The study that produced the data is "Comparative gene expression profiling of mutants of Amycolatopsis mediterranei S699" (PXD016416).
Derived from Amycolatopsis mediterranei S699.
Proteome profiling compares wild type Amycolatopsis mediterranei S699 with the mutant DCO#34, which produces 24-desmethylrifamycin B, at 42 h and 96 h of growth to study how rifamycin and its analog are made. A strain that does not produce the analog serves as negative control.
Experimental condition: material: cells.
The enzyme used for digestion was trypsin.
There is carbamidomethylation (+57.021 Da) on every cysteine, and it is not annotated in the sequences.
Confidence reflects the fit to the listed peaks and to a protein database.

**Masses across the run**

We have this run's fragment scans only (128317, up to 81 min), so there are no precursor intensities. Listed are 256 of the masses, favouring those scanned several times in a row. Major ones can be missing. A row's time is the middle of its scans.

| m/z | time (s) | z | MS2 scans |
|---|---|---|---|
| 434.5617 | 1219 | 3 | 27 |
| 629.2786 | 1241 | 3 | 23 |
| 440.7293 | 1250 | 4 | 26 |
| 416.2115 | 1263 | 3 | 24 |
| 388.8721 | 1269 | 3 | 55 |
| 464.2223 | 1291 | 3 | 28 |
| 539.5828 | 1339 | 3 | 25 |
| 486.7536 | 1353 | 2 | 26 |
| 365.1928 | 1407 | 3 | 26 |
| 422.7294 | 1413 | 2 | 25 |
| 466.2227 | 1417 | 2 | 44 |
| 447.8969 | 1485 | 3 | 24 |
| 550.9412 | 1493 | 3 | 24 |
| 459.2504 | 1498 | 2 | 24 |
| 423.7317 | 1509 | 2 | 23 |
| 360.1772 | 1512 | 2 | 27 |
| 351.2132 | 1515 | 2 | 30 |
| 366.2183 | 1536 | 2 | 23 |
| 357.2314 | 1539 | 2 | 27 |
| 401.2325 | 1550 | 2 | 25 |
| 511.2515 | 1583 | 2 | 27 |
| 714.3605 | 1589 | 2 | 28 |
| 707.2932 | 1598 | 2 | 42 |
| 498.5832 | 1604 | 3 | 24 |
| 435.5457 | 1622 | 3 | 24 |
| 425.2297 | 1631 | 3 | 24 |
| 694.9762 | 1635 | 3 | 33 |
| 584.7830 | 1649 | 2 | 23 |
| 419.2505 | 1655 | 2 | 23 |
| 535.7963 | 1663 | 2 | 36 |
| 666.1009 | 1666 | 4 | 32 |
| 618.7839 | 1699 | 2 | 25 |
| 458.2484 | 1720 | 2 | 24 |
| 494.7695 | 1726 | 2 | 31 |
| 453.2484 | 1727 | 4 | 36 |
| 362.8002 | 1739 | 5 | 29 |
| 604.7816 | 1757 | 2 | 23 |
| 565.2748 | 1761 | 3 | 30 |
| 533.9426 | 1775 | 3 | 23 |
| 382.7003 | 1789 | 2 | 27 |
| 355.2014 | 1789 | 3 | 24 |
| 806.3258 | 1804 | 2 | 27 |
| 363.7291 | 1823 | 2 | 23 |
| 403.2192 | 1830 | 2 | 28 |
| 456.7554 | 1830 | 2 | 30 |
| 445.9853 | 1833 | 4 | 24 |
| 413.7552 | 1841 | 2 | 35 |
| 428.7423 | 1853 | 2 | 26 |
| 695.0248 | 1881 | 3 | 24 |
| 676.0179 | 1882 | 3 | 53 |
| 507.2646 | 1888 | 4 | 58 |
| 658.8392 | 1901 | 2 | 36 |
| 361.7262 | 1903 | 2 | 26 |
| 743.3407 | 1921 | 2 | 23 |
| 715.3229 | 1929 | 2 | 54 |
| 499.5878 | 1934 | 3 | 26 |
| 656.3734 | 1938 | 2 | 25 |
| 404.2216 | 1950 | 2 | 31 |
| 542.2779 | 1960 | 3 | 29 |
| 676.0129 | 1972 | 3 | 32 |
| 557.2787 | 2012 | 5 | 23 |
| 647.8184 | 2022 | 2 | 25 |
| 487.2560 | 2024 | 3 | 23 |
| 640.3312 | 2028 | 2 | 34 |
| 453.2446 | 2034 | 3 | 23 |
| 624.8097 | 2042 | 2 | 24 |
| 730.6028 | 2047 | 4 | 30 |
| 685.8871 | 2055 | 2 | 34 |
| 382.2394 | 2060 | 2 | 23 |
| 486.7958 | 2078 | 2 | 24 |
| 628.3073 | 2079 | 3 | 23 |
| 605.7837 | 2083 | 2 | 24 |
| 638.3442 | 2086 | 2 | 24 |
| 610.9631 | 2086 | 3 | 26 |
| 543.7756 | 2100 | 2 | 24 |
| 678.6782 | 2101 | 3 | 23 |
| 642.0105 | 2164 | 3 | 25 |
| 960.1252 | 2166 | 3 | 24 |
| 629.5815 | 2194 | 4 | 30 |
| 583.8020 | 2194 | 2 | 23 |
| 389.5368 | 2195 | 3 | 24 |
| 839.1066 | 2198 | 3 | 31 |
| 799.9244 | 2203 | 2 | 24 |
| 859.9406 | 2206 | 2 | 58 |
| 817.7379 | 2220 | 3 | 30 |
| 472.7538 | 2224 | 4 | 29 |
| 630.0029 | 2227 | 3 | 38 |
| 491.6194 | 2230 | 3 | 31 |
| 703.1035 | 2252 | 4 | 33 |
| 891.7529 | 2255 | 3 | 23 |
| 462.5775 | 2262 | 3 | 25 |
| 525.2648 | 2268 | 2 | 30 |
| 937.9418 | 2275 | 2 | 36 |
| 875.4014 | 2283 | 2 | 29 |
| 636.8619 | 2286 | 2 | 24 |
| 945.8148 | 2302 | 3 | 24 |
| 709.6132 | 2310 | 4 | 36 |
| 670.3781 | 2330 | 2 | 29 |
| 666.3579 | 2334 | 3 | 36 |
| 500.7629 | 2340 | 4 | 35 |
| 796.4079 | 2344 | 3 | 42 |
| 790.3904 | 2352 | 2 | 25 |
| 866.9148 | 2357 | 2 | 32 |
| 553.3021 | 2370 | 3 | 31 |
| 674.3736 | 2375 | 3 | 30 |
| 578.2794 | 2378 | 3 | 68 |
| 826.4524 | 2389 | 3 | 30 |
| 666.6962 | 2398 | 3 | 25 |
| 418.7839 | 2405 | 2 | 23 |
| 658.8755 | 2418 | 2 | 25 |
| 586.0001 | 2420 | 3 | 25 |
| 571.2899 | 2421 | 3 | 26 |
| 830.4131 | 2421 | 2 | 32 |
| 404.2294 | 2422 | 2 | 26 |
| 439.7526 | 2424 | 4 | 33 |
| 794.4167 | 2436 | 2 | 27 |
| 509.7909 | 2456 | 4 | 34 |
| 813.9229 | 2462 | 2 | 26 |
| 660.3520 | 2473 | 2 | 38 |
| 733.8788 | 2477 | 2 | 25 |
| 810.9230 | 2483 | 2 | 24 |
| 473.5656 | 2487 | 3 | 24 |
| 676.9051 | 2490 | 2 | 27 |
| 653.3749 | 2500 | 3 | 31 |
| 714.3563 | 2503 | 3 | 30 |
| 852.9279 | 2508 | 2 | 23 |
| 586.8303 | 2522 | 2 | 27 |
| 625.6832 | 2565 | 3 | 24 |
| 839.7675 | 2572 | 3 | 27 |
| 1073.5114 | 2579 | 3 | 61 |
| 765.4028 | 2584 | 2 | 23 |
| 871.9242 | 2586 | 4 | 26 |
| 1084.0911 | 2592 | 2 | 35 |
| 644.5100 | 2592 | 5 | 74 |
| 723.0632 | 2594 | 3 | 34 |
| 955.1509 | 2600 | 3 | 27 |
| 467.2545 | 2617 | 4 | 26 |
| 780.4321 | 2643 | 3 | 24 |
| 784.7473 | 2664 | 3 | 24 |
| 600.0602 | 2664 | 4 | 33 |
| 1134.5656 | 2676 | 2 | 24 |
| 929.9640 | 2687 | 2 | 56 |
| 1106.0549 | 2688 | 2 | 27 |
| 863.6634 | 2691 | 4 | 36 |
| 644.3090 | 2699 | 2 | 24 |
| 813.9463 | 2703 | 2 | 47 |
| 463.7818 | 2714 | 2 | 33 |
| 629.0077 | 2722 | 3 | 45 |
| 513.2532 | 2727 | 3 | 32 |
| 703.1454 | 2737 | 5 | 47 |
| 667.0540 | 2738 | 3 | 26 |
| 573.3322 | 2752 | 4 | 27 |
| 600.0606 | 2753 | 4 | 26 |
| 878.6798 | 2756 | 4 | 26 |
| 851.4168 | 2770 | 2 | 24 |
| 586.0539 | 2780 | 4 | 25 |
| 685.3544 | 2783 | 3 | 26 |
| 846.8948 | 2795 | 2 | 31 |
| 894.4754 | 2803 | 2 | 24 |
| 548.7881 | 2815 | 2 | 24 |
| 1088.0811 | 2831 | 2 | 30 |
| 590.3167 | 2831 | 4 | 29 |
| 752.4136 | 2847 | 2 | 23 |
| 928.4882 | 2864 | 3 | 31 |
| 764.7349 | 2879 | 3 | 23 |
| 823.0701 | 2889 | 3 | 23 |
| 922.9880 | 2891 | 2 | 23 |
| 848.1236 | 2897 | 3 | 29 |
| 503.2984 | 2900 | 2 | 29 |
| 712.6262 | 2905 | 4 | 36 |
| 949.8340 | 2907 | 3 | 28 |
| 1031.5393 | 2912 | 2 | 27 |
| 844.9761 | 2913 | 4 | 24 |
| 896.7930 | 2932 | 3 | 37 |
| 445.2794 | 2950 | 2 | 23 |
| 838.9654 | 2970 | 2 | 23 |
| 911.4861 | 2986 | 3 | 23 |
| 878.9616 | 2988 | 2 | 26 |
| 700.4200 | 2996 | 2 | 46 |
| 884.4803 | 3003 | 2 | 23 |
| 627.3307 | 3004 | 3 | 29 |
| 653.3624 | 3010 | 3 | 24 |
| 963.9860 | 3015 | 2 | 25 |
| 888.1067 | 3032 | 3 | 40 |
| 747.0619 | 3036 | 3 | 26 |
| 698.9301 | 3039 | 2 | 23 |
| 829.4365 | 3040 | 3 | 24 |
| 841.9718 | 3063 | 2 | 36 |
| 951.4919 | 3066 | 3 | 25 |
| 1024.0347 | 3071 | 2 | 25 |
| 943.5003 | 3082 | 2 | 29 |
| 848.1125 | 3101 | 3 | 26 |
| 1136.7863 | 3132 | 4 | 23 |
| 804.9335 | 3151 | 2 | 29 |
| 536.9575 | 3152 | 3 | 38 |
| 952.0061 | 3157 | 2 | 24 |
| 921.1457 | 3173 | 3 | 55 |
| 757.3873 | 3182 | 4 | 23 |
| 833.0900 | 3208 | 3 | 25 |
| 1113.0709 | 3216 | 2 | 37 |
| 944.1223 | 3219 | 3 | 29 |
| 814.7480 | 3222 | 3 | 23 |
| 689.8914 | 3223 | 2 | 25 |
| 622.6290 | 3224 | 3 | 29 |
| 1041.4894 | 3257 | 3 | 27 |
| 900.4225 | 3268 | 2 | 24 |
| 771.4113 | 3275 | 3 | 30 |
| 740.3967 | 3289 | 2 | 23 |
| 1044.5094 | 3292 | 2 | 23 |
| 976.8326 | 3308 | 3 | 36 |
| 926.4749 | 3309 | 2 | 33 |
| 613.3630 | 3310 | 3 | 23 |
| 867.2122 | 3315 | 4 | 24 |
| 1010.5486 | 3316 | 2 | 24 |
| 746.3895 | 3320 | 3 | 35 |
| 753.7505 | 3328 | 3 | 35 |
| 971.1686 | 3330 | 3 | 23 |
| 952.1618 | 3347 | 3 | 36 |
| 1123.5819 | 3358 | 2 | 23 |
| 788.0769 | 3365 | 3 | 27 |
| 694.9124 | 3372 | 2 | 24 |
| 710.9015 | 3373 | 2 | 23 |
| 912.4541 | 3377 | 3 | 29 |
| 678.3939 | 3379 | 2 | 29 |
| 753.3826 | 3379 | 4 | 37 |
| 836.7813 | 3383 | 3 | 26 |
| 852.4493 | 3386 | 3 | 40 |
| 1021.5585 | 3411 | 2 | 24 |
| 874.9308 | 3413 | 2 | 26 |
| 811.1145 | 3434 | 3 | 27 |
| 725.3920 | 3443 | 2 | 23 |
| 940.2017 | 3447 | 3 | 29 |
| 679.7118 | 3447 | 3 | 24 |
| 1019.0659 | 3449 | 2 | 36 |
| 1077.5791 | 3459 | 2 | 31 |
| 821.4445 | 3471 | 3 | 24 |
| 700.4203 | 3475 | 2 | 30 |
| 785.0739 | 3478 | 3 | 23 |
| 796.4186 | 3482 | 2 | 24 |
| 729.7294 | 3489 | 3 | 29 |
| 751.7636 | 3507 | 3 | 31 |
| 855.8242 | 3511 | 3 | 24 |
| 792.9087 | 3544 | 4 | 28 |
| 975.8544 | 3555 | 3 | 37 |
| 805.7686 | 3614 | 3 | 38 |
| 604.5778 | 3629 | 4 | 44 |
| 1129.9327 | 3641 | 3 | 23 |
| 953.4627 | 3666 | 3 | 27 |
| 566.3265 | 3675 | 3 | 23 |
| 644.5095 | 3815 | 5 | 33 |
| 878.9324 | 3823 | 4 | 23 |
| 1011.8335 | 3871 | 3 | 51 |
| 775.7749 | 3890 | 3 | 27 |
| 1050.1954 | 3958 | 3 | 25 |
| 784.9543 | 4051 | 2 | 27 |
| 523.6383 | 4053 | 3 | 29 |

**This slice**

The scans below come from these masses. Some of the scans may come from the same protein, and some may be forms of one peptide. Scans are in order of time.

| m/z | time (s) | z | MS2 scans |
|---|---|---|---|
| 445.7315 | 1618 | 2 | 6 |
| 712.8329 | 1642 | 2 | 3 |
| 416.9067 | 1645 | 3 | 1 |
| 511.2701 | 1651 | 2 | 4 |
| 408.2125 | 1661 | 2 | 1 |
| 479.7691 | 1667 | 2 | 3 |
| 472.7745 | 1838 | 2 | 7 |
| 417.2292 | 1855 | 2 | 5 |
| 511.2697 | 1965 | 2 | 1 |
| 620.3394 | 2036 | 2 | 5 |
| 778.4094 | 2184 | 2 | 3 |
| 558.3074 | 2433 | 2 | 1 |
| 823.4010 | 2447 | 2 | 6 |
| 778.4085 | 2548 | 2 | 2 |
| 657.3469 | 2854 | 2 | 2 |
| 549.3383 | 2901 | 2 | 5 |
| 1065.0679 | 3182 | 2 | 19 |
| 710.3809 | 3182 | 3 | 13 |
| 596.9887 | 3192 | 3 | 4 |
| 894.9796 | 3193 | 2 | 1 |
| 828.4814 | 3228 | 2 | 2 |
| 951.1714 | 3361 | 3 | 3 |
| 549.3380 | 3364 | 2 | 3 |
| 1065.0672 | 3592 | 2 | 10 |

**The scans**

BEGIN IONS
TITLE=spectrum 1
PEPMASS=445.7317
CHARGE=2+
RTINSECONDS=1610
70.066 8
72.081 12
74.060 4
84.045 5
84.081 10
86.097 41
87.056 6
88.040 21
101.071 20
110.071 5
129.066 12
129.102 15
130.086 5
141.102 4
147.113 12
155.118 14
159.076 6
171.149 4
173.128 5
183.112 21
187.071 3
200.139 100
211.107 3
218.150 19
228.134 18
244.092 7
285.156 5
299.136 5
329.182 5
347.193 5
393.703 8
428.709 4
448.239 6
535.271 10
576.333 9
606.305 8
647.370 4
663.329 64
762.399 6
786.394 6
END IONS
What it could be:
  NLGASTEAK (0.99)
Identified fragments: 147.113 -> y1 | 218.150 -> y2 | 347.193 -> y3 | 448.239 -> y4 | 535.271 -> y5 | 606.305 -> y6 | 663.329 -> y7 | 228.134 -> b2 | 285.156 -> b3 | 129.102 -> y1-H2O | 130.086 -> y1-NH3 | 329.182 -> y3-H2O | 211.107 -> b2-NH3 | 87.056 -> a1 | 200.139 -> a2 | 101.071 -> GA-CO internal | 129.066 -> GA internal | 159.076 -> AS internal | 74.060 -> immonium T | 84.045 -> immonium E-H2O | 84.081 -> immonium K-NH3 | 86.097 -> immonium L/I

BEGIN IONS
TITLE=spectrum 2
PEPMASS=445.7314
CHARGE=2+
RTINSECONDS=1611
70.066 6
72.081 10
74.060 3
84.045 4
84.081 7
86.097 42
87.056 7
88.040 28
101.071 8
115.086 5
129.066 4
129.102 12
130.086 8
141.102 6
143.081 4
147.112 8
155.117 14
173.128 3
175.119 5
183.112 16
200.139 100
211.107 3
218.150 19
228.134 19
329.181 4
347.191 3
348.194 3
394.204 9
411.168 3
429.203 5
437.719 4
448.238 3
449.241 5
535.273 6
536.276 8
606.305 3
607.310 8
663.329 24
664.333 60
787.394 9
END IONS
The same precursor as scan 1 and at about the same time. Shared peaks include that scan's b2, y1, y2, y3, y4, y5, y6 and y7.
What it could be:
  NLGASTEAK (0.99)
Identified fragments: 147.112 -> y1 | 218.150 -> y2 | 347.191 -> y3 | 448.238 -> y4 | 535.273 -> y5 | 606.305 -> y6 | 663.329 -> y7 | 228.134 -> b2 | 129.102 -> y1-H2O | 130.086 -> y1-NH3 | 329.181 -> y3-H2O | 211.107 -> b2-NH3 | 87.056 -> a1 | 200.139 -> a2 | 101.071 -> GA-CO internal | 129.066 -> GA internal | 74.060 -> immonium T | 84.045 -> immonium E-H2O | 84.081 -> immonium K-NH3 | 86.097 -> immonium L/I

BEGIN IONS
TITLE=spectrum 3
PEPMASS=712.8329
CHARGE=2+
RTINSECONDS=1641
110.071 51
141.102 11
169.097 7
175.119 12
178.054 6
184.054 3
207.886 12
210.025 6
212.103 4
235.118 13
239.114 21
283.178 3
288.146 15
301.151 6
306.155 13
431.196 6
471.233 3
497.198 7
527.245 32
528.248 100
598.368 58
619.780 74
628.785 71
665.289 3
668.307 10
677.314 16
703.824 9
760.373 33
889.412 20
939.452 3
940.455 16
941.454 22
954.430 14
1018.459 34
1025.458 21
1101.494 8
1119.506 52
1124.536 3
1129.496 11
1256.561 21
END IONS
What it could be:
  APHTEEPTNWSR (0.99)
Identified fragments: 175.119 -> y1 | 760.373 -> y6 | 889.412 -> y7 | 1018.459 -> y8 | 1119.506 -> y9 | 1256.561 -> y10 | 628.785 -> y10^2 | 677.314 -> y11^2 | 169.097 -> b2 | 306.155 -> b3 | 665.289 -> b6 | 1101.494 -> y9-H2O | 619.780 -> y10-H2O^2 | 668.307 -> y11-H2O^2 | 288.146 -> b3-H2O | 141.102 -> a2 | 703.824 -> parent-H2O^2 | 235.118 -> PH internal | 239.114 -> HT internal | 497.198 -> HTEE internal | 110.071 -> immonium H

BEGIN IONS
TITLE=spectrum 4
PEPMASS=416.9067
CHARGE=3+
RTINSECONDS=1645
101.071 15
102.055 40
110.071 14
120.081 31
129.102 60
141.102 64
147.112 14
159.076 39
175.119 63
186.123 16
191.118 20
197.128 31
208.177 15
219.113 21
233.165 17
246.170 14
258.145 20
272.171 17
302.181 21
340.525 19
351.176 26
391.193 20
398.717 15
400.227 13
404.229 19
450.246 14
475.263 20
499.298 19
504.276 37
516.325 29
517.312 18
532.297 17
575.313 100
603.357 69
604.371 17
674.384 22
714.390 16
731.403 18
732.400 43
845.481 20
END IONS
What it could be: unidentified
Some peaks fit a peptide that may have been co-isolated: TGVALTDR/2 at m/z 416.73, with 159.076 -> b2 | 175.119 -> y1 | 258.145 -> b3 | 391.193 -> y3 | 504.276 -> y4 | 575.313 -> y5 | 674.384 -> y6 | 731.403 -> y7

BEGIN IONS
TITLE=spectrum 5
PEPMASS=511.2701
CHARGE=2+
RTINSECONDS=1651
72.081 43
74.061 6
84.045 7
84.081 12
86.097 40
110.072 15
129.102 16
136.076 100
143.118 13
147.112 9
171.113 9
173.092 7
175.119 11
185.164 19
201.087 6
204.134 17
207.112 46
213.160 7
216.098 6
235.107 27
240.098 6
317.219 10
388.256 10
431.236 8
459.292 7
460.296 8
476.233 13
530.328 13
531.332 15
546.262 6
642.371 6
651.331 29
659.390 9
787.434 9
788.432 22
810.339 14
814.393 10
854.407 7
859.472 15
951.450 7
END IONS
What it could be:
  YAEQAAALGK (0.99)
Identified fragments: 147.112 -> y1 | 204.134 -> y2 | 317.219 -> y3 | 388.256 -> y4 | 459.292 -> y5 | 530.328 -> y6 | 787.434 -> y8 | 235.107 -> b2 | 129.102 -> y1-H2O | 207.112 -> a2 | 143.118 -> LG-CO internal | 171.113 -> LG internal | 173.092 -> AE-CO internal | 201.087 -> AE internal | 84.045 -> immonium E-H2O | 84.081 -> immonium K-NH3 | 86.097 -> immonium L/I | 136.076 -> immonium Y

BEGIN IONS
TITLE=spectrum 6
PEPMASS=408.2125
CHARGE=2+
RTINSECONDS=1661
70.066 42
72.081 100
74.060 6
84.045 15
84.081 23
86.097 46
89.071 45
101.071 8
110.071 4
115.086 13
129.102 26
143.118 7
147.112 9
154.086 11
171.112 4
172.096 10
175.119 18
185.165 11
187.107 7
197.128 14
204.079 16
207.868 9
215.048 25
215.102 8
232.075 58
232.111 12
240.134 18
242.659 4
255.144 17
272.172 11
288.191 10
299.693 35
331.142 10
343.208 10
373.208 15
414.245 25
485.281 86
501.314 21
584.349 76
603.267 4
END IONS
What it could be:
  ACVAAAPR (0.99)
Identified fragments: 175.119 -> y1 | 272.172 -> y2 | 343.208 -> y3 | 414.245 -> y4 | 485.281 -> y5 | 584.349 -> y6 | 232.075 -> b2 | 331.142 -> b3 | 255.144 -> y2-NH3 | 204.079 -> a2 | 143.118 -> VA-CO internal | 171.112 -> VA internal | 240.134 -> AAP internal | 70.066 -> immonium P | 72.081 -> immonium V

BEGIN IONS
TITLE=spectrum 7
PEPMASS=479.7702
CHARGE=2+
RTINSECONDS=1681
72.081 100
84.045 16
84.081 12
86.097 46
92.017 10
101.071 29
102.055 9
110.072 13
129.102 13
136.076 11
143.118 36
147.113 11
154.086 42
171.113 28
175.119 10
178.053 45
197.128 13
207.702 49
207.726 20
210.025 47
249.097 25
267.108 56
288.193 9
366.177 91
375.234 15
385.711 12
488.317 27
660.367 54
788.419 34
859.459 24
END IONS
What it could be:
  VAQGDLTVR (0.99)
Identified fragments: 175.119 -> y1 | 375.234 -> y3 | 488.317 -> y4 | 660.367 -> y6 | 788.419 -> y7 | 859.459 -> y8 | 171.113 -> b2 | 385.711 -> y7-H2O^2 | 143.118 -> a2 | 72.081 -> immonium V | 84.045 -> immonium Q-NH3 | 86.097 -> immonium L/I | 101.071 -> immonium Q

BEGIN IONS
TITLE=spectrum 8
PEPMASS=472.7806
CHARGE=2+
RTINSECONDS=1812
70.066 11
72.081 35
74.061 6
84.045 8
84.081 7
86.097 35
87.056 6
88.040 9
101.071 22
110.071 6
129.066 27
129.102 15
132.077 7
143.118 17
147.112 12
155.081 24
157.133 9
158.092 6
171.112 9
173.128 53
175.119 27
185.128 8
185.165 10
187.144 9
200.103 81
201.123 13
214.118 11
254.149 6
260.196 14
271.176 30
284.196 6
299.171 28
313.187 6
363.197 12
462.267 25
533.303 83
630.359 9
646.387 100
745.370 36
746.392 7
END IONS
What it could be:
  GAAVIAVTSR (0.99)
Identified fragments: 175.119 -> y1 | 363.197 -> y3 | 462.267 -> y4 | 533.303 -> y5 | 646.387 -> y6 | 129.066 -> b2 | 200.103 -> b3 | 299.171 -> b4 | 158.092 -> y1-NH3 | 101.071 -> a2 | 271.176 -> a4 | 143.118 -> AV-CO internal | 157.133 -> IA-CO internal | 171.112 -> AV internal | 173.128 -> VT-CO internal | 185.128 -> IA internal | 201.123 -> VT internal | 284.196 -> AVI internal | 72.081 -> immonium V | 74.061 -> immonium T | 86.097 -> immonium L/I

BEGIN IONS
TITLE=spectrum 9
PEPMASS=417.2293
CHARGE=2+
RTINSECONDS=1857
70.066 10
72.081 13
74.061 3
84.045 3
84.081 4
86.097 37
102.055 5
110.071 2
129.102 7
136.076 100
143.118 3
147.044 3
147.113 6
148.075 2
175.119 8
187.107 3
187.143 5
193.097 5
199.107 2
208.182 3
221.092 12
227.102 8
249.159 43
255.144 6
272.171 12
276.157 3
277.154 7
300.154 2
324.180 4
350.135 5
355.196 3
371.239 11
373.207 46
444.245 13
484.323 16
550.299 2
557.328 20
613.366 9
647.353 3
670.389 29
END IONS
What it could be:
  YGEIVPR (0.99)
Identified fragments: 175.119 -> y1 | 272.171 -> y2 | 371.239 -> y3 | 484.323 -> y4 | 613.366 -> y5 | 670.389 -> y6 | 221.092 -> b2 | 350.135 -> b3 | 255.144 -> y2-NH3 | 193.097 -> a2 | 300.154 -> GEI internal | 70.066 -> immonium P | 72.081 -> immonium V | 84.045 -> immonium E-H2O | 86.097 -> immonium L/I | 102.055 -> immonium E | 136.076 -> immonium Y

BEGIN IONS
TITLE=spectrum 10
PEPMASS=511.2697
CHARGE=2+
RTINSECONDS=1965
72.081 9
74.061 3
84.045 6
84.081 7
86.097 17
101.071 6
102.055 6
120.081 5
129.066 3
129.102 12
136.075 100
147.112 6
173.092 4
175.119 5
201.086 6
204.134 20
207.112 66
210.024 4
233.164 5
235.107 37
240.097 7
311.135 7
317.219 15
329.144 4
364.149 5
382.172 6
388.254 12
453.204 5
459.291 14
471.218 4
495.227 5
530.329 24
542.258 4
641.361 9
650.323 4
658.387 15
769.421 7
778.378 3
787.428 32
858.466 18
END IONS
Same precursor as scan 5, but 5 min later. The peaks in common include that scan's b2, y1, y2, y3, y4, y5, y6 and y8.
What it could be:
  YAEQAAALGK (0.99)
Identified fragments: 147.112 -> y1 | 204.134 -> y2 | 317.219 -> y3 | 388.254 -> y4 | 459.291 -> y5 | 530.329 -> y6 | 658.387 -> y7 | 787.428 -> y8 | 858.466 -> y9 | 235.107 -> b2 | 364.149 -> b3 | 129.102 -> y1-H2O | 641.361 -> y7-NH3 | 769.421 -> y8-H2O | 207.112 -> a2 | 173.092 -> AE-CO internal | 201.086 -> AE internal | 311.135 -> AEQ-H2O internal | 329.144 -> AEQ internal | 84.045 -> immonium E-H2O | 84.081 -> immonium K-NH3 | 86.097 -> immonium L/I | 101.071 -> immonium Q | 102.055 -> immonium E | 136.075 -> immonium Y

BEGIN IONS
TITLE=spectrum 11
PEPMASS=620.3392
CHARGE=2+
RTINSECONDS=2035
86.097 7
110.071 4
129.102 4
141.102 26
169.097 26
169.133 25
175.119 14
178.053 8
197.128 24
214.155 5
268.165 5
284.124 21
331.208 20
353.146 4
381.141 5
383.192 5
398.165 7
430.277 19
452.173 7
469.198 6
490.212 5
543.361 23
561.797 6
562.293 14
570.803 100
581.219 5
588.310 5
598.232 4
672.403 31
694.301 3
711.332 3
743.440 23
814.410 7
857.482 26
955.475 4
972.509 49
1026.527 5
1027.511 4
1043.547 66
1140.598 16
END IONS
What it could be:
  VPADNAEIVGVR (0.99)
Identified fragments: 175.119 -> y1 | 331.208 -> y3 | 430.277 -> y4 | 543.361 -> y5 | 672.403 -> y6 | 743.440 -> y7 | 857.482 -> y8 | 972.509 -> y9 | 1043.547 -> y10 | 1140.598 -> y11 | 570.803 -> y11^2 | 197.128 -> b2 | 268.165 -> b3 | 383.192 -> b4 | 955.475 -> y9-NH3 | 1026.527 -> y10-NH3 | 561.797 -> y11-H2O^2 | 562.293 -> y11-NH3^2 | 169.133 -> a2 | 141.102 -> PA-CO internal | 169.097 -> PA internal | 284.124 -> PAD internal | 398.165 -> PADN internal | 86.097 -> immonium L/I

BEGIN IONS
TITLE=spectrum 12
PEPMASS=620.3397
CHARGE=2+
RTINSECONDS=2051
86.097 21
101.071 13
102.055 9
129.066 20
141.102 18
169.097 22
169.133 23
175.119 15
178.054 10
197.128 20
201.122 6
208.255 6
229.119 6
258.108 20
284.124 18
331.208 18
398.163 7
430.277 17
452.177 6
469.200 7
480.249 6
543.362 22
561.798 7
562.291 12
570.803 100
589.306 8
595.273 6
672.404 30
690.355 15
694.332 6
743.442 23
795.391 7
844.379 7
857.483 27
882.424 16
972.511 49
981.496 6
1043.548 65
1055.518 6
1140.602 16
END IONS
The same precursor as scan 11 and at about the same time. The peaks in common include scan 11's y5, y6, y7, y8, y9, y10, y11 and y11^2.
What it could be:
  VPADNAEIVGVR (0.99)
Identified fragments: 175.119 -> y1 | 331.208 -> y3 | 430.277 -> y4 | 543.362 -> y5 | 672.404 -> y6 | 743.442 -> y7 | 857.483 -> y8 | 972.511 -> y9 | 1043.548 -> y10 | 1140.602 -> y11 | 570.803 -> y11^2 | 197.128 -> b2 | 561.798 -> y11-H2O^2 | 562.291 -> y11-NH3^2 | 169.133 -> a2 | 141.102 -> PA-CO internal | 169.097 -> PA internal | 284.124 -> PAD internal | 86.097 -> immonium L/I | 102.055 -> immonium E

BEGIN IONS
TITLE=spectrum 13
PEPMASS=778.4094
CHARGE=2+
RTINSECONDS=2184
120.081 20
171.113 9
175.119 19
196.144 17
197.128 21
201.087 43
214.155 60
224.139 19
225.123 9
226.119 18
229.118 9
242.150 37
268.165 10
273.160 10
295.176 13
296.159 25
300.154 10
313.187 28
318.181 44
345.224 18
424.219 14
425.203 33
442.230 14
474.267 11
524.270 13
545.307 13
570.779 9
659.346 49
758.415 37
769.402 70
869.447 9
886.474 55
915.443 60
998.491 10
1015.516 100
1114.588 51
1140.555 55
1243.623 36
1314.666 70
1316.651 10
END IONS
What it could be:
  QLAEVEQVNAEAVR (0.99)
Identified fragments: 175.119 -> y1 | 345.224 -> y3 | 474.267 -> y4 | 545.307 -> y5 | 659.346 -> y6 | 758.415 -> y7 | 886.474 -> y8 | 1015.516 -> y9 | 1114.588 -> y10 | 1243.623 -> y11 | 1314.666 -> y12 | 242.150 -> b2 | 313.187 -> b3 | 442.230 -> b4 | 869.447 -> y8-NH3 | 998.491 -> y9-NH3 | 224.139 -> b2-H2O | 225.123 -> b2-NH3 | 295.176 -> b3-H2O | 296.159 -> b3-NH3 | 424.219 -> b4-H2O | 425.203 -> b4-NH3 | 524.270 -> b5-NH3 | 214.155 -> a2 | 769.402 -> parent-H2O^2 | 171.113 -> AV internal | 201.087 -> AE internal | 229.118 -> EV internal | 300.154 -> AEV internal

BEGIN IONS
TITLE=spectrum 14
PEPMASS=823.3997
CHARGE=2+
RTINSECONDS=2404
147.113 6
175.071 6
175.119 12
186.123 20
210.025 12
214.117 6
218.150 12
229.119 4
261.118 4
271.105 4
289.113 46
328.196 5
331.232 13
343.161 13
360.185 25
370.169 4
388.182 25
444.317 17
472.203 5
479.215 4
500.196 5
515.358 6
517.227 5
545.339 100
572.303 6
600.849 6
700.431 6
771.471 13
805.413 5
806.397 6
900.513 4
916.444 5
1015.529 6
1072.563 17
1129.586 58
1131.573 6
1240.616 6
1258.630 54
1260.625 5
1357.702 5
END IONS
What it could be:
  SSNVEGGDEANAALLAK (0.90)
Identified fragments: 147.113 -> y1 | 218.150 -> y2 | 331.232 -> y3 | 444.317 -> y4 | 515.358 -> y5 | 700.431 -> y7 | 771.471 -> y8 | 900.513 -> y9 | 1015.529 -> y10 | 1072.563 -> y11 | 1129.586 -> y12 | 1258.630 -> y13 | 1357.702 -> y14 | 175.071 -> b2 | 289.113 -> b3 | 388.182 -> b4 | 517.227 -> b5 | 1240.616 -> y13-H2O | 271.105 -> b3-H2O | 370.169 -> b4-H2O | 500.196 -> b5-NH3 | 261.118 -> a3 | 360.185 -> a4 | 186.123 -> NV-CO internal | 214.117 -> NV internal | 229.119 -> VE internal | 343.161 -> NVE internal

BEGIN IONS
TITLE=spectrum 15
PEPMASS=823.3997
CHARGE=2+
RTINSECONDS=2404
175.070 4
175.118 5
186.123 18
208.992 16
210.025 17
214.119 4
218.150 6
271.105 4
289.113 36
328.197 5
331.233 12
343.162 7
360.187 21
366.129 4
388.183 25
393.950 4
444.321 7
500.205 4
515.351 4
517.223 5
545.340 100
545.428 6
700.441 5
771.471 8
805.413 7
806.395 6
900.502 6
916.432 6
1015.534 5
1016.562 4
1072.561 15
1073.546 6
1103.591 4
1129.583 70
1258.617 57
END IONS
Same precursor as scan 14 and at about the same time. The peaks in common include scan 14's y5, y7, y8, y9, y10, y11, y12 and y13.
What it could be:
  SSNVEGGDEANAALLAK (0.90)
Identified fragments: 218.150 -> y2 | 331.233 -> y3 | 444.321 -> y4 | 515.351 -> y5 | 700.441 -> y7 | 771.471 -> y8 | 900.502 -> y9 | 1015.534 -> y10 | 1072.561 -> y11 | 1129.583 -> y12 | 1258.617 -> y13 | 175.070 -> b2 | 289.113 -> b3 | 388.183 -> b4 | 517.223 -> b5 | 271.105 -> b3-H2O | 500.205 -> b5-NH3 | 360.187 -> a4 | 186.123 -> NV-CO internal | 214.119 -> NV internal | 343.162 -> NVE internal

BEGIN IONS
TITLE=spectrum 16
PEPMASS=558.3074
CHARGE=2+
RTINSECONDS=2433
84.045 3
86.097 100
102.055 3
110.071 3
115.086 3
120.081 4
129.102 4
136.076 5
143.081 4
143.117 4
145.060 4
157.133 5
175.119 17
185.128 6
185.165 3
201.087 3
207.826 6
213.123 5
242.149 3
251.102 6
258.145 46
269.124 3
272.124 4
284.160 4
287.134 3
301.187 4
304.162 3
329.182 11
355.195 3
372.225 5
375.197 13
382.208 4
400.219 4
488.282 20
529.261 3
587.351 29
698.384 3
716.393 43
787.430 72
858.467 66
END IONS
What it could be:
  SGLAAEVLAER (0.99)
Identified fragments: 175.119 -> y1 | 304.162 -> y2 | 375.197 -> y3 | 488.282 -> y4 | 587.351 -> y5 | 716.393 -> y6 | 787.430 -> y7 | 858.467 -> y8 | 145.060 -> b2 | 258.145 -> b3 | 329.182 -> b4 | 400.219 -> b5 | 529.261 -> b6 | 287.134 -> y2-NH3 | 698.384 -> y6-H2O | 382.208 -> b5-H2O | 301.187 -> a4 | 372.225 -> a5 | 115.086 -> AA-CO internal | 143.081 -> AA internal | 157.133 -> LA-CO internal | 185.128 -> LA internal | 201.087 -> AE internal | 242.149 -> GLA internal | 272.124 -> AAE internal | 84.045 -> immonium E-H2O | 86.097 -> immonium L/I | 102.055 -> immonium E

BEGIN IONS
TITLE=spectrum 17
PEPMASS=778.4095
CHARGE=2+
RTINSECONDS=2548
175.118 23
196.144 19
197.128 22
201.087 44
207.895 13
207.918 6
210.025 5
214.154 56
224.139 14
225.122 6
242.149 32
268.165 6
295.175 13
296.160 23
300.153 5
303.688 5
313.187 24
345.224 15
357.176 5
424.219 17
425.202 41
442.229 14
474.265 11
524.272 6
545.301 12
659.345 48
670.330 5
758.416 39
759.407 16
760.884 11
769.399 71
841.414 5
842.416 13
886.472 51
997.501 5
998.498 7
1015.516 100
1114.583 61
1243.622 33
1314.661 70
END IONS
The same precursor as scan 13, but 6 min later. Shared peaks include scan 13's y5, y6, y7, y8, y9, y10, y11 and y12.
What it could be:
  QLAEVEQVNAEAVR (0.99)
Identified fragments: 175.118 -> y1 | 345.224 -> y3 | 474.265 -> y4 | 545.301 -> y5 | 659.345 -> y6 | 758.416 -> y7 | 886.472 -> y8 | 1015.516 -> y9 | 1114.583 -> y10 | 1243.622 -> y11 | 1314.661 -> y12 | 242.149 -> b2 | 313.187 -> b3 | 442.229 -> b4 | 997.501 -> y9-H2O | 224.139 -> b2-H2O | 225.122 -> b2-NH3 | 295.175 -> b3-H2O | 296.160 -> b3-NH3 | 424.219 -> b4-H2O | 425.202 -> b4-NH3 | 524.272 -> b5-NH3 | 214.154 -> a2 | 769.399 -> parent-H2O^2 | 201.087 -> AE internal | 300.153 -> AEV internal | 357.176 -> VEQ internal

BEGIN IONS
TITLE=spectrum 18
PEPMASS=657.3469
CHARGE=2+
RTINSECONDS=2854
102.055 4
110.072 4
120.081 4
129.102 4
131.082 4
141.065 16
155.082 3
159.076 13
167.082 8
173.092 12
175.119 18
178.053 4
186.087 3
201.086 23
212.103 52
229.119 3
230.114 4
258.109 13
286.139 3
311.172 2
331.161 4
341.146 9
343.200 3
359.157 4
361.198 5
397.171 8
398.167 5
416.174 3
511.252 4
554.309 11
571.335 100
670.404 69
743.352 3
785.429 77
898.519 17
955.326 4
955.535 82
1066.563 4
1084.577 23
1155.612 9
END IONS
What it could be:
  GTAEGLDVPLWR (0.99)
Identified fragments: 175.119 -> y1 | 361.198 -> y2 | 571.335 -> y4 | 670.404 -> y5 | 785.429 -> y6 | 898.519 -> y7 | 955.535 -> y8 | 1084.577 -> y9 | 1155.612 -> y10 | 159.076 -> b2 | 230.114 -> b3 | 359.157 -> b4 | 416.174 -> b5 | 743.352 -> b8 | 554.309 -> y4-NH3 | 1066.563 -> y9-H2O | 141.065 -> b2-H2O | 212.103 -> b3-H2O | 341.146 -> b4-H2O | 398.167 -> b5-H2O | 511.252 -> b6-H2O | 131.082 -> a2 | 331.161 -> a4 | 155.082 -> TA-H2O internal | 173.092 -> TA internal | 201.086 -> AE internal | 229.119 -> LD internal | 258.109 -> AEG internal | 286.139 -> GLD internal | 102.055 -> immonium E

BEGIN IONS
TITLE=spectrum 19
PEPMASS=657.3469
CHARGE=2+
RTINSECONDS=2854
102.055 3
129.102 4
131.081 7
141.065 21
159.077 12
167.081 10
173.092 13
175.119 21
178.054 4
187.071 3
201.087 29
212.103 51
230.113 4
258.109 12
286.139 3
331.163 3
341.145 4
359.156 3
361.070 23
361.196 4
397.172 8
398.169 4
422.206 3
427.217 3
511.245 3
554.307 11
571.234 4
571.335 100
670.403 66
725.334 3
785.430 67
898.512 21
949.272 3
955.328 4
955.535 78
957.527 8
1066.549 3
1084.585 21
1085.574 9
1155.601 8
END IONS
Same precursor as scan 18 and at about the same time. Recurring here: that scan's y1, y2, y4, y5, y6, y7, y8 and y9.
What it could be:
  GTAEGLDVPLWR (0.99)
Identified fragments: 175.119 -> y1 | 361.196 -> y2 | 571.335 -> y4 | 670.403 -> y5 | 785.430 -> y6 | 898.512 -> y7 | 955.535 -> y8 | 1084.585 -> y9 | 159.077 -> b2 | 230.113 -> b3 | 359.156 -> b4 | 554.307 -> y4-NH3 | 141.065 -> b2-H2O | 212.103 -> b3-H2O | 341.145 -> b4-H2O | 398.169 -> b5-H2O | 131.081 -> a2 | 331.163 -> a4 | 173.092 -> TA internal | 187.071 -> EG internal | 201.087 -> AE internal | 258.109 -> AEG internal | 286.139 -> GLD internal | 102.055 -> immonium E

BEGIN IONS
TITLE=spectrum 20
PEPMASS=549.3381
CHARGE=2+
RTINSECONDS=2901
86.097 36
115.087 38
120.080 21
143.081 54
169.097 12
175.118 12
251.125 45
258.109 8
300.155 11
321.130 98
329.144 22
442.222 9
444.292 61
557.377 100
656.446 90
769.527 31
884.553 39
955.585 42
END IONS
What it could be:
  AAADLVLGVIR (0.99)
Identified fragments: 175.118 -> y1 | 444.292 -> y4 | 557.377 -> y5 | 656.446 -> y6 | 769.527 -> y7 | 884.553 -> y8 | 955.585 -> y9 | 143.081 -> b2 | 329.144 -> b4 | 442.222 -> b5 | 115.087 -> a2 | 258.109 -> AAD internal | 300.155 -> ADL internal | 86.097 -> immonium L/I

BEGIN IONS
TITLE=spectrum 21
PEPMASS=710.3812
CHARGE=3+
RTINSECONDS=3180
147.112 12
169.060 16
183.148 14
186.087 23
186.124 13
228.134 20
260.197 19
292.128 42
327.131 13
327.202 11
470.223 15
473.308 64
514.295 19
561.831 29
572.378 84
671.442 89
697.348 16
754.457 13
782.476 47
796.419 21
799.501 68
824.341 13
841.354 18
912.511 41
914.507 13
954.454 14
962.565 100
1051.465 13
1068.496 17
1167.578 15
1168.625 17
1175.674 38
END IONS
What it could be:
  ANGEPETAAINVYQVVGGVIK (0.99)
Identified fragments: 147.112 -> y1 | 260.197 -> y2 | 473.308 -> y5 | 572.378 -> y6 | 671.442 -> y7 | 799.501 -> y8 | 962.565 -> y9 | 1175.674 -> y11 | 186.087 -> b2 | 841.354 -> b9 | 954.454 -> b10 | 1068.496 -> b11 | 1167.578 -> b12 | 782.476 -> y8-NH3 | 169.060 -> b2-NH3 | 824.341 -> b9-NH3 | 1051.465 -> b11-NH3 | 228.134 -> IN internal | 292.128 -> YQ internal | 327.202 -> INV internal | 470.223 -> PETAA internal

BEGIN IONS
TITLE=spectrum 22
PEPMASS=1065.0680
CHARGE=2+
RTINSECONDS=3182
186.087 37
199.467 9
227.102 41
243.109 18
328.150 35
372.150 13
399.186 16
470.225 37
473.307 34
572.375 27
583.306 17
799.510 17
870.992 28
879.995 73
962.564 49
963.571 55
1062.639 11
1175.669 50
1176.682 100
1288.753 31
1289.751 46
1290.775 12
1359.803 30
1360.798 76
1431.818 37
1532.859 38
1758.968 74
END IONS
Same neutral mass as scan 21, in a different charge state and at about the same time. Recurring here: that scan's b2, y5, y6, y8, y9 and y11.
What it could be:
  ANGEPETAAINVYQVVGGVIK (0.99)
Identified fragments: 473.307 -> y5 | 572.375 -> y6 | 799.510 -> y8 | 962.564 -> y9 | 1175.669 -> y11 | 1288.753 -> y12 | 1359.803 -> y13 | 186.087 -> b2 | 243.109 -> b3 | 372.150 -> b4 | 328.150 -> PET internal | 399.186 -> PETA internal | 470.225 -> PETAA internal | 583.306 -> PETAAI internal | 963.571 -> y9 isotope | 1289.751 -> y12 isotope

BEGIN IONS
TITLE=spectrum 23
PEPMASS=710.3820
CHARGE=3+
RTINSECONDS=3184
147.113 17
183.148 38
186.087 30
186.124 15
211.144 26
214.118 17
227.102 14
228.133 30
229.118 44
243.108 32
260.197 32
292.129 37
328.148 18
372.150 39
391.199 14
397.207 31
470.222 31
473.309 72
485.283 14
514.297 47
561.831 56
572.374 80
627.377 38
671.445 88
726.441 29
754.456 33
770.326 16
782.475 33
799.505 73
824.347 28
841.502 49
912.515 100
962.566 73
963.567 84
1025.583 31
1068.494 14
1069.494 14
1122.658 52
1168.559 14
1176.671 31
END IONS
Same precursor as scan 21 and at about the same time. Shared peaks include scan 21's b11, y1, y2, y5, y6, y7, y8 and y9.
What it could be:
  ANGEPETAAINVYQVVGGVIK (0.99)
Identified fragments: 147.113 -> y1 | 260.197 -> y2 | 473.309 -> y5 | 572.374 -> y6 | 671.445 -> y7 | 799.505 -> y8 | 962.566 -> y9 | 186.087 -> b2 | 243.108 -> b3 | 372.150 -> b4 | 770.326 -> b8 | 1068.494 -> b11 | 782.475 -> y8-NH3 | 824.347 -> b9-NH3 | 186.124 -> NV-CO internal | 214.118 -> NV internal | 227.102 -> EP internal | 228.133 -> IN internal | 292.129 -> YQ internal | 328.148 -> PET internal | 391.199 -> VYQ internal | 470.222 -> PETAA internal | 963.567 -> y9 isotope | 1069.494 -> b11 isotope

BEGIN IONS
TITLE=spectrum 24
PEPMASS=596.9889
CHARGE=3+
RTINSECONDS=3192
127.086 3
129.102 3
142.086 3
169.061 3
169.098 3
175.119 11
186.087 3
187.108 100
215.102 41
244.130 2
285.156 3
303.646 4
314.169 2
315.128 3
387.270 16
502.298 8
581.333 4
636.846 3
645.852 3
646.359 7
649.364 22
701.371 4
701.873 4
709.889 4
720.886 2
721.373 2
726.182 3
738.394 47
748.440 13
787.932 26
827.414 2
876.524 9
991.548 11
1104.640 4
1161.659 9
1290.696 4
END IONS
What it could be:
  DVVGQEGLDKVFDVLR (0.99)
Identified fragments: 175.119 -> y1 | 387.270 -> y3 | 502.298 -> y4 | 649.364 -> y5 | 748.440 -> y6 | 876.524 -> y7 | 991.548 -> y8 | 1104.640 -> y9 | 1161.659 -> y10 | 581.333 -> y10^2 | 1290.696 -> y11 | 645.852 -> y11^2 | 709.889 -> y12^2 | 738.394 -> y13^2 | 787.932 -> y14^2 | 215.102 -> b2 | 314.169 -> b3 | 636.846 -> y11-H2O^2 | 701.371 -> y12-NH3^2 | 187.108 -> a2 | 186.087 -> GQ internal | 244.130 -> DK internal | 285.156 -> VGQ internal | 315.128 -> GQE internal | 701.873 -> y12-NH3^2 isotope

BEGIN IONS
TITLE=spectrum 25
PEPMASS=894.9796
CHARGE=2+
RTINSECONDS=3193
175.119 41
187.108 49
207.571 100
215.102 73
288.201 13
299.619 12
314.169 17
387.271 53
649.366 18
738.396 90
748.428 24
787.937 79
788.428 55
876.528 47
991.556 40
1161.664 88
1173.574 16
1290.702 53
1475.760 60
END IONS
Same neutral mass as scan 24, in a different charge state and at about the same time. The peaks in common include scan 24's y5, y6, y7, y8, y10, y11, y13^2 and y14^2.
What it could be:
  DVVGQEGLDKVFDVLR (0.99)
Identified fragments: 175.119 -> y1 | 288.201 -> y2 | 387.271 -> y3 | 649.366 -> y5 | 748.428 -> y6 | 876.528 -> y7 | 991.556 -> y8 | 1161.664 -> y10 | 1290.702 -> y11 | 738.396 -> y13^2 | 787.937 -> y14^2 | 215.102 -> b2 | 314.169 -> b3 | 187.108 -> a2

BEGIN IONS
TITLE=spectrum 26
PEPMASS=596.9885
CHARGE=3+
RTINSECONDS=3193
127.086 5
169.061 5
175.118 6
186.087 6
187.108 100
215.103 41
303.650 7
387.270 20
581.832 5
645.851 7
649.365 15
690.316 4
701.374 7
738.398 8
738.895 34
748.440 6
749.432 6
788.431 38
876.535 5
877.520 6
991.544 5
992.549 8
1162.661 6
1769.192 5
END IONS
Same neutral mass as scan 25, at another charge and at about the same time. Recurring here: scan 25's b2, y1, y3, y5, y6, y7, y8 and y13^2.
What it could be:
  DVVGQEGLDKVFDVLR (0.99)
Identified fragments: 175.118 -> y1 | 387.270 -> y3 | 649.365 -> y5 | 748.440 -> y6 | 876.535 -> y7 | 991.544 -> y8 | 645.851 -> y11^2 | 738.398 -> y13^2 | 215.103 -> b2 | 701.374 -> y12-NH3^2 | 187.108 -> a2 | 186.087 -> GQ internal

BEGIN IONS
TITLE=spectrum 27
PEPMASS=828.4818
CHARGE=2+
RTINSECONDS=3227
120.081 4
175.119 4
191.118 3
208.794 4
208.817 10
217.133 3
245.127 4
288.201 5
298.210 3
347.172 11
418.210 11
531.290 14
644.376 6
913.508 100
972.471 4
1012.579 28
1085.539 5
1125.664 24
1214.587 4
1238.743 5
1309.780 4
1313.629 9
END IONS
What it could be:
  AFQALLVPGLLQTER (0.90)
Identified fragments: 175.119 -> y1 | 913.508 -> y8 | 1012.579 -> y9 | 1125.664 -> y10 | 1238.743 -> y11 | 1309.780 -> y12 | 347.172 -> b3 | 418.210 -> b4 | 531.290 -> b5 | 644.376 -> b6 | 191.118 -> a2 | 298.210 -> ALL internal | 120.081 -> immonium F

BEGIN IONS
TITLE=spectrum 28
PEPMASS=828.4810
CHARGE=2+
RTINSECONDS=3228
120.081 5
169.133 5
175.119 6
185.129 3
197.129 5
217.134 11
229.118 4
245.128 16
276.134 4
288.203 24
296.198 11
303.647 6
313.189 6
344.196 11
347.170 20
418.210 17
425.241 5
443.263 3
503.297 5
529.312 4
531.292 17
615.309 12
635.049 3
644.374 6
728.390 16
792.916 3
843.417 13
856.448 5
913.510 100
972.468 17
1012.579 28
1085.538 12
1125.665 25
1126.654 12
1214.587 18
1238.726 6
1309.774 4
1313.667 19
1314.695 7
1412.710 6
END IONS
The same precursor as scan 27 and at about the same time. The peaks in common include that scan's b4, b5, b6, y1, y8, y9, y10 and y12.
What it could be:
  AFQALLVPGLLQTER (0.90)
Identified fragments: 175.119 -> y1 | 913.510 -> y8 | 1012.579 -> y9 | 1125.665 -> y10 | 1309.774 -> y12 | 347.170 -> b3 | 418.210 -> b4 | 531.292 -> b5 | 644.374 -> b6 | 503.297 -> a5 | 169.133 -> VP-CO internal | 185.129 -> AL internal | 197.129 -> VP internal | 276.134 -> FQ internal | 313.189 -> QAL internal | 120.081 -> immonium F

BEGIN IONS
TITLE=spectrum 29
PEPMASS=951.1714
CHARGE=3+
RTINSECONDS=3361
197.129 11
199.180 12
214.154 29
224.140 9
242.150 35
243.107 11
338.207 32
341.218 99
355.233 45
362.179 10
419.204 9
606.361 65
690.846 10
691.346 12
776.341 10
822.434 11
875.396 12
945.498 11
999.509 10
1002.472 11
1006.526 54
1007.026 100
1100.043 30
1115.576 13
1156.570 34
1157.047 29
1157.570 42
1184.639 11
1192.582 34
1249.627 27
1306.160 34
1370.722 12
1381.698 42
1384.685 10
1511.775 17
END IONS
What it could be:
  QLLLADADPAALLDRFETYEPPAPPK (0.90)
Identified fragments: 341.218 -> y3 | 606.361 -> y6 | 999.509 -> y9 | 1006.526 -> y18^2 | 1192.582 -> y22^2 | 242.150 -> b2 | 355.233 -> b3 | 224.140 -> b2-H2O | 338.207 -> b3-NH3 | 822.434 -> b8-H2O | 214.154 -> a2 | 945.498 -> parent-NH3^3 | 419.204 -> DRF internal | 1007.026 -> y18^2 isotope

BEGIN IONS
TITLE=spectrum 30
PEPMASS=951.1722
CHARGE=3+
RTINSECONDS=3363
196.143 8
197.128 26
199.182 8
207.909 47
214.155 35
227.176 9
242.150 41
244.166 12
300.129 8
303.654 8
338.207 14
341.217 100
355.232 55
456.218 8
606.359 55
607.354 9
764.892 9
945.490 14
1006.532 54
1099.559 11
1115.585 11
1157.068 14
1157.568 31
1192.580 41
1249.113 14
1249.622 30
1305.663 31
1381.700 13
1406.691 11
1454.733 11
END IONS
The same precursor as scan 29 and at about the same time. The peaks in common include scan 29's b2, b3, y3, y6, y18^2 and y22^2.
What it could be:
  QLLLADADPAALLDRFETYEPPAPPK (0.90)
Identified fragments: 244.166 -> y2 | 341.217 -> y3 | 606.359 -> y6 | 1006.532 -> y18^2 | 1099.559 -> y20^2 | 1157.068 -> y21^2 | 1192.580 -> y22^2 | 1249.113 -> y23^2 | 1305.663 -> y24^2 | 242.150 -> b2 | 355.232 -> b3 | 338.207 -> b3-NH3 | 214.155 -> a2 | 945.490 -> parent-NH3^3 | 199.182 -> LL-CO internal | 227.176 -> LL internal | 1157.568 -> y21^2 isotope | 1249.622 -> y23^2 isotope

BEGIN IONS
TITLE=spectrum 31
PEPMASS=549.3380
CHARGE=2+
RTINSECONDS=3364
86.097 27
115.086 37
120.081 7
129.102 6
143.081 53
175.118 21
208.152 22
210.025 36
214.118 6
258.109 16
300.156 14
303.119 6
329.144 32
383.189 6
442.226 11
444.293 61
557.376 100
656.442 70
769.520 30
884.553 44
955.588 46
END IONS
Same precursor as scan 20, but 8 min later. Recurring here: scan 20's b5, y1, y4, y5, y6, y7, y8 and y9.
What it could be:
  AAADLVLGVIR (0.99)
Identified fragments: 175.118 -> y1 | 444.293 -> y4 | 557.376 -> y5 | 656.442 -> y6 | 769.520 -> y7 | 884.553 -> y8 | 955.588 -> y9 | 143.081 -> b2 | 214.118 -> b3 | 329.144 -> b4 | 442.226 -> b5 | 115.086 -> a2 | 258.109 -> AAD internal | 300.156 -> ADL internal | 86.097 -> immonium L/I

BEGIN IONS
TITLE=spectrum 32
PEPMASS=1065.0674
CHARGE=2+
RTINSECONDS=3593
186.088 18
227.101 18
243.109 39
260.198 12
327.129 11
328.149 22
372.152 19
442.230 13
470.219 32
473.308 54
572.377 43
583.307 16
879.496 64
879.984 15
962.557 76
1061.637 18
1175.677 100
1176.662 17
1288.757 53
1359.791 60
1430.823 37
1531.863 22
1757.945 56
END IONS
Same precursor as scan 22, but 7 min later. The peaks in common include that scan's b3, b4, y5, y6, y9, y11, y12 and y13.
What it could be:
  ANGEPETAAINVYQVVGGVIK (0.99)
Identified fragments: 260.198 -> y2 | 473.308 -> y5 | 572.377 -> y6 | 962.557 -> y9 | 1061.637 -> y10 | 1175.677 -> y11 | 1288.757 -> y12 | 1359.791 -> y13 | 1430.823 -> y14 | 1531.863 -> y15 | 1757.945 -> y17 | 879.496 -> y17^2 | 186.088 -> b2 | 243.109 -> b3 | 372.152 -> b4 | 227.101 -> EP internal | 328.149 -> PET internal | 583.307 -> PETAAI internal

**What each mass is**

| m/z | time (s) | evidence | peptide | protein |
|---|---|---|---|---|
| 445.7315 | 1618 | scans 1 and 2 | NLGASTEAK | Branched-chain amino acid ABC transporter periplasmic protein (A0A9R0UBG1) |
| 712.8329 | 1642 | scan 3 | APHTEEPTNWSR | CarD family transcriptional regulator (A0A9R0P6W9) |
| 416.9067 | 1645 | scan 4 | unlabelled | - |
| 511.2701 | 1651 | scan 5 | YAEQAAALGK | Cytokinin riboside 5'-monophosphate phosphoribohydrolase (A0A9R0NRZ2) |
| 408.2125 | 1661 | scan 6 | ACVAAAPR | SIS domain-containing protein (A0A9R0NVG4) |
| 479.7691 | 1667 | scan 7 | VAQGDLTVR | CarD family transcriptional regulator (A0A9R0P6W9) |
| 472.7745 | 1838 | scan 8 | GAAVIAVTSR | SIS domain-containing protein (A0A9R0NVG4) |
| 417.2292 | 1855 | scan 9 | YGEIVPR | SIS domain-containing protein (A0A9R0NVG4) |
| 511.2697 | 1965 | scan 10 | YAEQAAALGK | Cytokinin riboside 5'-monophosphate phosphoribohydrolase (A0A9R0NRZ2) |
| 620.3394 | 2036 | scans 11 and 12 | VPADNAEIVGVR | CarD family transcriptional regulator (A0A9R0P6W9) |
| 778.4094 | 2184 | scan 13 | QLAEVEQVNAEAVR | SIS domain-containing protein (A0A9R0NVG4) |
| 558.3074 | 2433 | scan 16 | SGLAAEVLAER | SIS domain-containing protein (A0A9R0NVG4) |
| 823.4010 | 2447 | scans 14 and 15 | SSNVEGGDEANAALLAK | SIS domain-containing protein (A0A9R0NVG4) |
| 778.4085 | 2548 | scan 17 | QLAEVEQVNAEAVR | SIS domain-containing protein (A0A9R0NVG4) |
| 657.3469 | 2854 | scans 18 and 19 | GTAEGLDVPLWR | SIS domain-containing protein (A0A9R0NVG4) |
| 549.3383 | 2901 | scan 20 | AAADLVLGVIR | SIS domain-containing protein (A0A9R0NVG4) |
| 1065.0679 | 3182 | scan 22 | ANGEPETAAINVYQVVGGVIK | Branched-chain amino acid ABC transporter periplasmic protein (A0A9R0UBG1) |
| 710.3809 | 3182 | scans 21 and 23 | ANGEPETAAINVYQVVGGVIK | Branched-chain amino acid ABC transporter periplasmic protein (A0A9R0UBG1) |
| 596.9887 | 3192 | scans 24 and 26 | DVVGQEGLDKVFDVLR | CarD family transcriptional regulator (A0A9R0P6W9) |
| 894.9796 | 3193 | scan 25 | DVVGQEGLDKVFDVLR | CarD family transcriptional regulator (A0A9R0P6W9) |
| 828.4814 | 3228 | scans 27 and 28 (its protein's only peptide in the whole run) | AFQALLVPGLLQTER | XRE family transcriptional regulator (A0A9R0NUR8) (rests on one peptide) |
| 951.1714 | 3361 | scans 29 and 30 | QLLLADADPAALLDRFETYEPPAPPK | Cytokinin riboside 5'-monophosphate phosphoribohydrolase (A0A9R0NRZ2) |
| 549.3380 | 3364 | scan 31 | AAADLVLGVIR | SIS domain-containing protein (A0A9R0NVG4) |
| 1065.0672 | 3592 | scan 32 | ANGEPETAAINVYQVVGGVIK | Branched-chain amino acid ABC transporter periplasmic protein (A0A9R0UBG1) |

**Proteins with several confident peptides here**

- Scans 1, 2, 21, 22, 23 and 32: 2 peptides of Branched-chain amino acid ABC transporter periplasmic protein (RAM_31480, A0A9R0UBG1). These scans cover residues 351-380 of its 383 residues.
- Scans 3, 7, 11, 12, 24, 25 and 26: 4 peptides of CarD family transcriptional regulator (RAM_44535, A0A9R0P6W9). These scans cover residues 39-87 of its 163 residues.
- Scans 5, 10, 29 and 30: 2 peptides of Cytokinin riboside 5'-monophosphate phosphoribohydrolase (RAM_05300, A0A9R0NRZ2). These scans cover residues 18-27 and 161-186 of its 194 residues.
- Scans 6, 8, 9, 13, 14, 15, 16, 17, 18, 19, 20 and 31: 8 peptides of SIS domain-containing protein (RAM_14580, A0A9R0NVG4). These scans cover residues 14-38, 92-102, 133-150 and 205-240 of its 242 residues.